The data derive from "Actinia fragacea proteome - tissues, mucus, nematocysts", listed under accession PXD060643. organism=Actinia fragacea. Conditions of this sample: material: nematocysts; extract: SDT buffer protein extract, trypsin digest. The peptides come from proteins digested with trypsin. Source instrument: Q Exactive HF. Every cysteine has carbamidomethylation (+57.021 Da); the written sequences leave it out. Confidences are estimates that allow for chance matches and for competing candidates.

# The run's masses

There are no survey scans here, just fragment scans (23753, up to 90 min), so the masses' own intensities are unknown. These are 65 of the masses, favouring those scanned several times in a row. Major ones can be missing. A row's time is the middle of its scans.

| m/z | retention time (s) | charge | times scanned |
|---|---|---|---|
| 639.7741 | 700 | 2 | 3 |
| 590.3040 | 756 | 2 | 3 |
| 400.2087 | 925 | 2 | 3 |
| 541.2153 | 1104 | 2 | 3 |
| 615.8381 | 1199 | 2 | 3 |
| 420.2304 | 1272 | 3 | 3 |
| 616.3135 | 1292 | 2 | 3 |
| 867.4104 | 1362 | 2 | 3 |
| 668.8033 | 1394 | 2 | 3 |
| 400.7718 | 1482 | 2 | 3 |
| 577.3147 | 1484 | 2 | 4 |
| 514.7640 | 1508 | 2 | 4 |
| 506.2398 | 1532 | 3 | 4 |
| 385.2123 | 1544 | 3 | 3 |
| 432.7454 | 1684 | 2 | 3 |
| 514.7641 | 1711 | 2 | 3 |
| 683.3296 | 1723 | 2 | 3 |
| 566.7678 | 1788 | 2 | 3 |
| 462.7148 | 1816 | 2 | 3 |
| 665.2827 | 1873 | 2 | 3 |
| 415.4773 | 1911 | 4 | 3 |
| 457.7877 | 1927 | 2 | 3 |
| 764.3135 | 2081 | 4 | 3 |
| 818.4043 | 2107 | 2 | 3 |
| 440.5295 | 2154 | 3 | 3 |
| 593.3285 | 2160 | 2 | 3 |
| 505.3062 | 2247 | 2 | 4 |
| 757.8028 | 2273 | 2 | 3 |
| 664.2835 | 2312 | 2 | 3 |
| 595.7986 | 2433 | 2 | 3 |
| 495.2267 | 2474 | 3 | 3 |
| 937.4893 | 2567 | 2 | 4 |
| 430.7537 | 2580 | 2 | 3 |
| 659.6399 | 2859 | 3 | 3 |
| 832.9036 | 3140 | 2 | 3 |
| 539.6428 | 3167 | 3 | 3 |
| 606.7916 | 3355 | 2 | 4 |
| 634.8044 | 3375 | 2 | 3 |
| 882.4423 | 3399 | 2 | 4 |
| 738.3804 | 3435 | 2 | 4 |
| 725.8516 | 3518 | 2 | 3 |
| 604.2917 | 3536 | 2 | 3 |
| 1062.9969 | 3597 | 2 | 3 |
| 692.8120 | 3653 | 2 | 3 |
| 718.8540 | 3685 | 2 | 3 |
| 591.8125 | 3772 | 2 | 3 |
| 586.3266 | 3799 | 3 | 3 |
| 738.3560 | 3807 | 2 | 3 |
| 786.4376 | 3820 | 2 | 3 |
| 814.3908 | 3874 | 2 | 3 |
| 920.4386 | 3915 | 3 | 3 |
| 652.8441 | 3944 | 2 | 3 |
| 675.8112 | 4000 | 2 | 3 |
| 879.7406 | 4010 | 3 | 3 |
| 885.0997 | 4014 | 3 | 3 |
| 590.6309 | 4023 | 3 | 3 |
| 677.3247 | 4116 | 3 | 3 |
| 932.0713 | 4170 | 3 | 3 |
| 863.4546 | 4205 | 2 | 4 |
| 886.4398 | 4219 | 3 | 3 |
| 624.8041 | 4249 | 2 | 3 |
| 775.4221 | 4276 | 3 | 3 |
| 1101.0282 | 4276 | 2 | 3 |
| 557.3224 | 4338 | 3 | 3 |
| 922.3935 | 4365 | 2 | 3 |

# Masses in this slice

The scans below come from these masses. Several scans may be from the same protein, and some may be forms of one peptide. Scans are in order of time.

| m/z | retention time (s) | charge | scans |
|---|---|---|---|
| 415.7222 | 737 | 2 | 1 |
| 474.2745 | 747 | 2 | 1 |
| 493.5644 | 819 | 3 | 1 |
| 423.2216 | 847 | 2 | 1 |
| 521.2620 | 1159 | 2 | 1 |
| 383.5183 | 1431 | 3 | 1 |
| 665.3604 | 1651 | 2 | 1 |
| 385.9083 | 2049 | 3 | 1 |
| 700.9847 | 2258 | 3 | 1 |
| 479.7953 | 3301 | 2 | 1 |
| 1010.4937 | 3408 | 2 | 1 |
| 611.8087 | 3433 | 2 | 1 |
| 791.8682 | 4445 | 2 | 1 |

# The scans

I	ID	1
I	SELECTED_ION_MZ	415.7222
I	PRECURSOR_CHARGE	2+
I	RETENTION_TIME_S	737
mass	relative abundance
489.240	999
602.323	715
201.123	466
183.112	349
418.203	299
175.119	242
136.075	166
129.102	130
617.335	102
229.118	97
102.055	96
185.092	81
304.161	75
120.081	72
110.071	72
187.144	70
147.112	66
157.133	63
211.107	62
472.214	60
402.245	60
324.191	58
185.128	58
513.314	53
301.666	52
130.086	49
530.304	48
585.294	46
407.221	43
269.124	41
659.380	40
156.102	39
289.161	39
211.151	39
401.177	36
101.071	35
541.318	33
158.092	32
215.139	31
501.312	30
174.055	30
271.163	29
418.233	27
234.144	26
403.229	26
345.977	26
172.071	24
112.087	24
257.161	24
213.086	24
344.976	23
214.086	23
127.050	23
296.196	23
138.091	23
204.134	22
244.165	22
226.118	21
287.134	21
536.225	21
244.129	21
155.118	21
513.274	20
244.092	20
Identified fragments:
175.12	y1
304.16	y2
418.20	y3
489.24	y4
602.32	y5
301.67	y5^2
229.12	b2
158.09	y1-17
287.13	y2-17
401.18	y3-17
472.21	y4-17
585.29	y5-17
211.11	b2-18
324.19	b3-18
102.06	a1
201.12	a2
157.13	int. IA-28
185.13	int. IA
244.09	int. NE
112.09	R-17 immonium
Likeliest peptide: EVIANER
Confidence: 0.99
From: GRIP and coiled-coil domain-containing protein 2-like (LOC116301995, A0A6P8IJG5, Actinia tenebrosa)

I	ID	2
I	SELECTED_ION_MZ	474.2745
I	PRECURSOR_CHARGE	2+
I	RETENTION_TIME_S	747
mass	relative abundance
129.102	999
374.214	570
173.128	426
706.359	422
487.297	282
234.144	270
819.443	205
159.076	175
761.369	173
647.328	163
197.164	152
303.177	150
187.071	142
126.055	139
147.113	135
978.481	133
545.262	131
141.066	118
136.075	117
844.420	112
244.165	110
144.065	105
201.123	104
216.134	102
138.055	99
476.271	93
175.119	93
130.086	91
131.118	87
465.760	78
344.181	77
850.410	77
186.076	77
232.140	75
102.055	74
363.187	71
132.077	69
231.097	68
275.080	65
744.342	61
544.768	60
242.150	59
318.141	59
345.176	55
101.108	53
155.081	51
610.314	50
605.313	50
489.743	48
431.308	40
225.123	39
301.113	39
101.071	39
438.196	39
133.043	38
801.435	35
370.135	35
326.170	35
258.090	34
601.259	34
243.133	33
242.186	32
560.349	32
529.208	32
Identified fragments:
147.11	y1
234.14	y2
363.19	y3
476.27	y4
605.31	y5
706.36	y6
819.44	y7
242.19	b2
801.44	b7
129.10	y1-18
130.09	y1-17
216.13	y2-18
345.18	y3-18
101.11	a1
465.76	prec-17^2
326.17	int. ITE-18
344.18	int. ITE
102.06	E immonium
Likeliest peptide: KITELESK
Confidence: 0.98
From: GRIP and coiled-coil domain-containing protein 2-like (LOC116301995, A0A6P8IJG5, Actinia tenebrosa)

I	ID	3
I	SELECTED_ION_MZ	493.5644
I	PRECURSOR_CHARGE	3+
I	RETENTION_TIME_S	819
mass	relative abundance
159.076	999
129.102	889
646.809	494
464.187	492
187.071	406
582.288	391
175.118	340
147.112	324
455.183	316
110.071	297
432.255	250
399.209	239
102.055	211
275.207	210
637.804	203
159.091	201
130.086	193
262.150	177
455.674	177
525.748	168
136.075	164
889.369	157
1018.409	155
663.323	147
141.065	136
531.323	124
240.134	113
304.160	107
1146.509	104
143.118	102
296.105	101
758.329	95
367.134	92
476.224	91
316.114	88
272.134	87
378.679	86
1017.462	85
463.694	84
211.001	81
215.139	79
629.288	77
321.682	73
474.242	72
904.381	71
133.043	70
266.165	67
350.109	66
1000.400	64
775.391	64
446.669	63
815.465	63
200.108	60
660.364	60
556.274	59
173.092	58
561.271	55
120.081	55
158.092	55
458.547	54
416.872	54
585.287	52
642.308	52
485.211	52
Identified fragments:
147.11	y1
275.21	y2
525.75	y8^2
582.29	y9^2
646.81	y10^2
187.07	b2
316.11	b3
129.10	y1-18
130.09	y1-17
637.80	y10-18^2
463.69	b8-18^2
464.19	b8-17^2
159.08	a2
102.06	E immonium
Likeliest peptide: DAEIERDDMEKK
Confidence: 0.90
From: GRIP and coiled-coil domain-containing protein 2-like (LOC116301995, A0A6P8IJG5, Actinia tenebrosa)

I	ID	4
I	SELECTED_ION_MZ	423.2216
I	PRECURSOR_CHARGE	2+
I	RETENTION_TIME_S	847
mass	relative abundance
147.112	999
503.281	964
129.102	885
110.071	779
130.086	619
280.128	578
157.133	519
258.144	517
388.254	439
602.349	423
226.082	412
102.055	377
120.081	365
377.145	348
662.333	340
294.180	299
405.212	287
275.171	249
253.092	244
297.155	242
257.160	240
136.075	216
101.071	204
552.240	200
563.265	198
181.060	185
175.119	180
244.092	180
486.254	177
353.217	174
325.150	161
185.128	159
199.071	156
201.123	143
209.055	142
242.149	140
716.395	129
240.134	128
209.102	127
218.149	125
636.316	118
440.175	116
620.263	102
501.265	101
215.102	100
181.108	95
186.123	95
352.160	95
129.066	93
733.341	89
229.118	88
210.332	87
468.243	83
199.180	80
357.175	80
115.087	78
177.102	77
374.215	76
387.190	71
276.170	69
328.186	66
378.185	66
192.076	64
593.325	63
Identified fragments:
147.11	y1
275.17	y2
388.25	y3
503.28	y4
602.35	y5
716.40	y6
244.09	b2
129.10	y1-18
130.09	y1-17
257.16	y2-18
258.14	y2-17
486.25	y4-17
226.08	b2-18
325.15	b3-18
440.18	b4-18
102.06	a1
328.19	int. VDL
357.18	int. DLQ
101.07	Q immonium
Likeliest peptide: ENVDLQK
Confidence: 0.99
From: GRIP and coiled-coil domain-containing protein 2-like (LOC116301995, A0A6P8IJG5, Actinia tenebrosa)

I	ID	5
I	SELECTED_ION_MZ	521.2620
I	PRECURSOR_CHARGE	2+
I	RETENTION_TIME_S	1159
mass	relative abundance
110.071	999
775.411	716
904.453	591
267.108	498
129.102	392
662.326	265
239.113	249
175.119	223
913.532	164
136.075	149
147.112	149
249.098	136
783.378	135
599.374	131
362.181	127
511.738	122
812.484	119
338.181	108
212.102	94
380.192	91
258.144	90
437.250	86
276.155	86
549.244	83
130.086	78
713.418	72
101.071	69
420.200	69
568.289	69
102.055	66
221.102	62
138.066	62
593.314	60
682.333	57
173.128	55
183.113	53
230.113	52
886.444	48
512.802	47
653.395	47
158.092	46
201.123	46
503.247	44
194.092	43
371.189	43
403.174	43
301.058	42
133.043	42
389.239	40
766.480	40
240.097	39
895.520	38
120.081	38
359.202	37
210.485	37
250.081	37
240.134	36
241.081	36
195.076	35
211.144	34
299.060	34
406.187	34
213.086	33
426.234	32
Identified fragments:
175.12	y1
420.20	y3
549.24	y4
662.33	y5
775.41	y6
904.45	y7
267.11	b2
380.19	b3
158.09	y1-17
403.17	y3-17
886.44	y7-18
249.10	b2-18
362.18	b3-18
239.11	a2
102.06	E immonium
110.07	H immonium
Likeliest peptide: HEIIENMR
Confidence: 0.99
From: GRIP and coiled-coil domain-containing protein 2-like (LOC116301995, A0A6P8IJG5, Actinia tenebrosa)
Likely also present: KTVNPLIEK (2+), giving y1 147.11, y2 276.16, y3 389.24, y5 599.37, b6 653.40, y6 713.42, b7 766.48, y7 812.48, b8 895.52, y8 913.53

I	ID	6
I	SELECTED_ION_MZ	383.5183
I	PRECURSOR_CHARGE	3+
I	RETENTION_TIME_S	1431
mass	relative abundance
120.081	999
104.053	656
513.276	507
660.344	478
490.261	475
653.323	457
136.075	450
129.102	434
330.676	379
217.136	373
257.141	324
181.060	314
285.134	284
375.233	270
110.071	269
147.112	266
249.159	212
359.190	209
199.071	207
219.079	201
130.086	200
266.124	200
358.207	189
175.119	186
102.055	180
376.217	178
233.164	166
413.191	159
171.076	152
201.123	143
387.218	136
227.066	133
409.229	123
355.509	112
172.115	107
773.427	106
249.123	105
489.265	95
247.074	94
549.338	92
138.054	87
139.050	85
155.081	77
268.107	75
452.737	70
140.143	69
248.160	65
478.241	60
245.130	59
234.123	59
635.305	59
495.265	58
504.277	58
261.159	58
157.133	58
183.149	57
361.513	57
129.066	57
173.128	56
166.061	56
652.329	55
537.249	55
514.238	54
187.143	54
Identified fragments:
147.11	y1
248.16	y2
376.22	y3
513.28	y4
257.14	y4^2
660.34	y5
330.68	y5^2
773.43	y6
387.22	y6^2
452.74	y7^2
129.10	y1-18
130.09	y1-17
358.21	y3-18
359.19	y3-17
495.27	y4-18
227.07	b2-18
102.06	a1
217.14	int. MI-28
219.08	int. DM-28
233.16	int. IF-28
245.13	int. MI
247.07	int. DM
261.16	int. IF
266.12	int. HQ
285.13	int. FH
413.19	int. FHQ
514.24	int. FHQT
104.05	M immonium
110.07	H immonium
120.08	F immonium
Likeliest peptide: EDMIFHQTK
Confidence: 0.99
From: GRIP and coiled-coil domain-containing protein 2-like (LOC116301995, A0A6P8IJG5, Actinia tenebrosa)

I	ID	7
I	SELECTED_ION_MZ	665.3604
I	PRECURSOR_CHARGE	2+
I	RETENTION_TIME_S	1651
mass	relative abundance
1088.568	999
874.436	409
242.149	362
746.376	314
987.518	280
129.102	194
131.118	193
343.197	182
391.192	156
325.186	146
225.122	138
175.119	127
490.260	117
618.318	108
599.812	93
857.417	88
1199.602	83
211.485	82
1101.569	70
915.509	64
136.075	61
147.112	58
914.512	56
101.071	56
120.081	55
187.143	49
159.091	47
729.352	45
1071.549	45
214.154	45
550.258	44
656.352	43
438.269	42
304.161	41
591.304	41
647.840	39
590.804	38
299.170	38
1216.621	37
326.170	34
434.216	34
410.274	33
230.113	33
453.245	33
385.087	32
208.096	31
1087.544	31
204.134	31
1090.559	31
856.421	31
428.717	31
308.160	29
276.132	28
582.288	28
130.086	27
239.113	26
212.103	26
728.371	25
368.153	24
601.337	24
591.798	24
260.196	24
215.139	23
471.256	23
Identified fragments:
175.12	y1
304.16	y2
391.19	y3
490.26	y4
618.32	y5
746.38	y6
874.44	y7
987.52	y8
1088.57	y9
1216.62	y10
242.15	b2
343.20	b3
728.37	y6-18
729.35	y6-17
856.42	y7-18
857.42	y7-17
428.72	y7-18^2
1071.55	y9-17
1199.60	y10-17
599.81	y10-18^2
225.12	b2-17
325.19	b3-18
326.17	b3-17
438.27	b4-18
214.15	a2
656.35	prec-18^2
187.14	int. TL-28
212.10	int. QT-18
215.14	int. TL
230.11	int. QT
471.26	int. QTLQ
101.07	Q immonium
Likeliest peptide: IQTLQQQVSER
Confidence: 0.99
From: GRIP and coiled-coil domain-containing protein 2-like (LOC116301995, A0A6P8IJG5, Actinia tenebrosa)

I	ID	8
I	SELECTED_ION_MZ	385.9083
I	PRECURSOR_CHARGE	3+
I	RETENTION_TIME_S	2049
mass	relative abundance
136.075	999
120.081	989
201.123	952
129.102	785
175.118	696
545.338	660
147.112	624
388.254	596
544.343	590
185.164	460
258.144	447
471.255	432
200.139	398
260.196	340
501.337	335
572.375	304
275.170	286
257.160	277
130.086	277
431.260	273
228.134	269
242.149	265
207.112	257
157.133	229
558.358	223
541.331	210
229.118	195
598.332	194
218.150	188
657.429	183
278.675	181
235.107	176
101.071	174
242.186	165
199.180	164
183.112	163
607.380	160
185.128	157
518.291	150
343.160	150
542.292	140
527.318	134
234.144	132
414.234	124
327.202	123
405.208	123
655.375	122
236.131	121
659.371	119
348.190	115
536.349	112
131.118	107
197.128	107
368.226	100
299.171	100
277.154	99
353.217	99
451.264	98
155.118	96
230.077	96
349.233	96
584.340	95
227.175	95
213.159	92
Identified fragments:
147.11	y1
275.17	y2
388.25	y3
501.34	y4
572.38	y5
242.19	b2
471.26	b4
236.13	b4^2
584.34	b5
655.38	b6
129.10	y1-18
130.09	y1-17
257.16	y2-18
258.14	y2-17
343.16	int. NDL
101.07	Q immonium
Likeliest peptide: LKNDLAILQK
Confidence: 0.99
From: GRIP and coiled-coil domain-containing protein 2-like (LOC116301995, A0A6P8IJG5, Actinia tenebrosa)

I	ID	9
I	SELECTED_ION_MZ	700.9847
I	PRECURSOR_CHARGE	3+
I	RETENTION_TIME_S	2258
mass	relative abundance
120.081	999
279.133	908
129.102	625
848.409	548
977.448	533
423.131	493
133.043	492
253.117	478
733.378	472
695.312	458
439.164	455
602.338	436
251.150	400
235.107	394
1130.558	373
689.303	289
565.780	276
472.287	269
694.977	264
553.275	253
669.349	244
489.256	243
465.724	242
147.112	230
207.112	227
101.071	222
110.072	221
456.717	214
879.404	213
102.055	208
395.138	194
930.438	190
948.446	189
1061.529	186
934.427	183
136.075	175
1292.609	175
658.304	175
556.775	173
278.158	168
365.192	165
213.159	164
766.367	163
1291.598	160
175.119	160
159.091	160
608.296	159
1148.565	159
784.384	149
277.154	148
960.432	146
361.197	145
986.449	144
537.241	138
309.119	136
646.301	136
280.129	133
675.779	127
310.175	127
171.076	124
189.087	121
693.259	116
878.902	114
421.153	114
Identified fragments:
175.12	y1
361.20	y2
489.26	y3
602.34	y4
733.38	y5
848.41	y6
977.45	y7
553.28	y8^2
1291.60	y10
646.30	y10^2
878.90	y14^2
986.45	y16^2
934.43	y15-17^2
693.26	b6-18
675.78	b12-18^2
102.06	a1
189.09	a2
694.98	prec-18^3
695.31	prec-17^3
101.07	Q immonium
110.07	H immonium
159.09	W immonium
879.40	y14^2 iso1
1292.61	y10 iso1
Likeliest peptide: ESQDNHVADKEDMLQWR
Confidence: 0.99
From: GRIP and coiled-coil domain-containing protein 2-like (LOC116301995, A0A6P8IJG5, Actinia tenebrosa)
Likely also present: IHNPPGGTSSLSFS (2+), giving b2 251.15, y2 253.12, b3 365.19, b10 948.45, b11 1061.53, b12 1148.57

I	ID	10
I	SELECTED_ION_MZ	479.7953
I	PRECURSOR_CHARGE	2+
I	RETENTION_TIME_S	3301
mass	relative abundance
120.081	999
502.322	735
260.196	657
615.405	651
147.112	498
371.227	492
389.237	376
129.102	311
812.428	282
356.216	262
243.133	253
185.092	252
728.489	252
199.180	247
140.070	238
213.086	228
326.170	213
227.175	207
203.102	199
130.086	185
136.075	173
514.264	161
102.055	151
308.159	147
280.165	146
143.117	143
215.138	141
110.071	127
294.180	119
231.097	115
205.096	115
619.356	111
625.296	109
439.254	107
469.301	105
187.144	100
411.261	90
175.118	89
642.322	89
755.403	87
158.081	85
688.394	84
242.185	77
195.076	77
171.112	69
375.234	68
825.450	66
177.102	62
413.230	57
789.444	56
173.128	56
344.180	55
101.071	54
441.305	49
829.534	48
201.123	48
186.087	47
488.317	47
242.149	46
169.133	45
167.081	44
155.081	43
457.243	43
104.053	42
Identified fragments:
147.11	y1
260.20	y2
389.24	y3
502.32	y4
615.41	y5
728.49	y6
829.53	y7
231.10	b2
344.18	b3
129.10	y1-18
130.09	y1-17
242.19	y2-18
371.23	y3-18
213.09	b2-18
326.17	b3-18
439.25	b4-18
102.06	a1
203.10	a2
187.14	int. TL-28
199.18	int. LL-28
215.14	int. TL
227.18	int. LL
243.13	int. IE
356.22	int. LIE
441.31	int. TLLI
469.30	int. LLIE
Likeliest peptide: ETLLIELK
Confidence: 0.99
From: GRIP and coiled-coil domain-containing protein 2-like (LOC116301995, A0A6P8IJG5, Actinia tenebrosa)
Likely also present: FGLQGYFK (2+), giving b2 205.10, y2 294.18, y3 457.24, y4 514.26, y5 642.32, y6 755.40, y7 812.43

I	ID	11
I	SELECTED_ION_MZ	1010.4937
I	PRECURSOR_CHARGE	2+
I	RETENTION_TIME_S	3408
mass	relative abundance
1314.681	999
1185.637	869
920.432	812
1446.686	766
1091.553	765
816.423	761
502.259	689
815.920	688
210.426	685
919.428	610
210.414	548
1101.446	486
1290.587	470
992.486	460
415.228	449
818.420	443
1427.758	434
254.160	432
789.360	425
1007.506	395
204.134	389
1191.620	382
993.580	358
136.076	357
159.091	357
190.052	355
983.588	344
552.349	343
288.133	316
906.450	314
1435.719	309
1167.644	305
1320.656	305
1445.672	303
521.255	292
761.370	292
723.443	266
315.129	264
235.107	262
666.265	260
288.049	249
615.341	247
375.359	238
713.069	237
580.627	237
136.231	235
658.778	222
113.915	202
Identified fragments:
204.13	y2
521.26	y5
818.42	y8
992.49	y10
1091.55	y11
288.13	b2
159.09	W immonium
Likeliest peptide: WTLDAGGEVVSSPTVTESGK
Confidence: 0.90
From: Uncharacterized protein LOC116291382 (LOC116291382, A0A6P8HF83, Actinia tenebrosa)

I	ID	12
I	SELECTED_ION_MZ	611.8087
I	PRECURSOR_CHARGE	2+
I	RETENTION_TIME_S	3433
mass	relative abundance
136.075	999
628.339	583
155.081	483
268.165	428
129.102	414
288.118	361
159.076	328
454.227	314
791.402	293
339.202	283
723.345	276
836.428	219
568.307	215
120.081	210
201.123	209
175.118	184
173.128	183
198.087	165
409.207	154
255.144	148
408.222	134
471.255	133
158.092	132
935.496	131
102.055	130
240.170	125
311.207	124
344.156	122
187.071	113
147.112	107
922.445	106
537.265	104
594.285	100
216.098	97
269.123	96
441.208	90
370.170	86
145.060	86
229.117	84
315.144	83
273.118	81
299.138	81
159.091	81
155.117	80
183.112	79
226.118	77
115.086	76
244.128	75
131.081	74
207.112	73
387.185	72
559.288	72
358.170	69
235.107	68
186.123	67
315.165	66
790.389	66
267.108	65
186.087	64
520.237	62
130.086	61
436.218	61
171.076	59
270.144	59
Identified fragments:
147.11	y1
409.21	y3
537.27	y4
723.35	y5
836.43	y6
935.50	y7
159.08	b2
288.12	b3
387.19	b4
129.10	y1-18
130.09	y1-17
244.13	y2-18
520.24	y4-17
131.08	a2
102.06	E immonium
120.08	F immonium
159.09	W immonium
Likeliest peptide: TGEVLWQFDK
Confidence: 0.99
From: Uncharacterized protein LOC116291382 (LOC116291382, A0A6P8HF83, Actinia tenebrosa)

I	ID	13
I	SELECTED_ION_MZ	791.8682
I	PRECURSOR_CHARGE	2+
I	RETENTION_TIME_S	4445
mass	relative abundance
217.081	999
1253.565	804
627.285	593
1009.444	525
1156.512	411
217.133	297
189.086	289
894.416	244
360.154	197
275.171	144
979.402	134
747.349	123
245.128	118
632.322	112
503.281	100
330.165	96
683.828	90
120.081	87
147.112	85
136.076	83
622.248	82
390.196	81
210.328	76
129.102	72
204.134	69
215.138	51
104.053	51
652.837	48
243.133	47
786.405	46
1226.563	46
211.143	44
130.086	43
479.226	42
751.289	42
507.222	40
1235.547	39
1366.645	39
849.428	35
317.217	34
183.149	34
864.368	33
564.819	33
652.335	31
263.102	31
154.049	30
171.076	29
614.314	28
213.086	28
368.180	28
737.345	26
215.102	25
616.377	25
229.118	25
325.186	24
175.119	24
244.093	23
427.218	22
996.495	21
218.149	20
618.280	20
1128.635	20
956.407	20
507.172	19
Identified fragments:
147.11	y1
218.15	y2
275.17	y3
390.20	y4
503.28	y5
632.32	y6
747.35	y7
894.42	y8
1009.44	y9
1156.51	y10
1253.57	y11
627.29	y11^2
1366.65	y12
683.83	y12^2
217.08	b2
330.17	b3
427.22	b4
129.10	y1-18
130.09	y1-17
614.31	y6-18
1235.55	y11-18
618.28	y11-18^2
189.09	a2
183.15	int. LP-28
211.14	int. LP
215.14	int. EL-28
217.13	int. PF-28
229.12	int. LD
243.13	int. EL
244.09	int. DGA
245.13	int. PF
263.10	int. FD
360.15	int. PFD
507.17	int. DFDE
507.22	int. PFDF
622.25	int. PFDFD
751.29	int. PFDFDE
120.08	F immonium
Likeliest peptide: SELPFDFDELDGAK
Confidence: 0.99
From: GRIP and coiled-coil domain-containing protein 2-like (LOC116301995, A0A6P8IJG5, Actinia tenebrosa)

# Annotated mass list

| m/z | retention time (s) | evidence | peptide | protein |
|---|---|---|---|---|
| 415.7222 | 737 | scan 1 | EVIANER | GRIP and coiled-coil domain-containing protein 2-like (A0A6P8IJG5) |
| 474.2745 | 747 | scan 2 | KITELESK | GRIP and coiled-coil domain-containing protein 2-like (A0A6P8IJG5) |
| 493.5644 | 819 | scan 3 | DAEIERDDMEKK | GRIP and coiled-coil domain-containing protein 2-like (A0A6P8IJG5) |
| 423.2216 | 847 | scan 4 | ENVDLQK | GRIP and coiled-coil domain-containing protein 2-like (A0A6P8IJG5) |
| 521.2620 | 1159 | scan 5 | HEIIENMR | GRIP and coiled-coil domain-containing protein 2-like (A0A6P8IJG5) |
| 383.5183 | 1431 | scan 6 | EDMIFHQTK | GRIP and coiled-coil domain-containing protein 2-like (A0A6P8IJG5) |
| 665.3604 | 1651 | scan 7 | IQTLQQQVSER | GRIP and coiled-coil domain-containing protein 2-like (A0A6P8IJG5) |
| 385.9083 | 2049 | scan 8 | LKNDLAILQK | GRIP and coiled-coil domain-containing protein 2-like (A0A6P8IJG5) |
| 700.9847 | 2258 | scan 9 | ESQDNHVADKEDMLQWR | GRIP and coiled-coil domain-containing protein 2-like (A0A6P8IJG5) |
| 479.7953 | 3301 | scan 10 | ETLLIELK | GRIP and coiled-coil domain-containing protein 2-like (A0A6P8IJG5) |
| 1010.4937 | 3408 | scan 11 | WTLDAGGEVVSSPTVTESGK | Uncharacterized protein LOC116291382 (A0A6P8HF83) |
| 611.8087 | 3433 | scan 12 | TGEVLWQFDK | Uncharacterized protein LOC116291382 (A0A6P8HF83) |
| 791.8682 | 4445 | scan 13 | SELPFDFDELDGAK | GRIP and coiled-coil domain-containing protein 2-like (A0A6P8IJG5) |

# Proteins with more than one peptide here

- Scans 1, 2, 3, 4, 5, 6, 7, 8, 9, 10 and 13: 11 peptides of GRIP and coiled-coil domain-containing protein 2-like (LOC116301995, A0A6P8IJG5, Actinia tenebrosa). These scans cover residues 1854-1863, 1891-1898, 1957-1973, 2166-2172, 2239-2252, 2340-2347, 2397-2403, 2421-2432, 2438-2446, 2501-2511 and 2557-2564 of its 2836 residues.
- Scans 11 and 12: 2 peptides of Uncharacterized protein LOC116291382 (LOC116291382, A0A6P8HF83, Actinia tenebrosa). These scans cover residues 830-839 and 923-942 of its 1029 residues.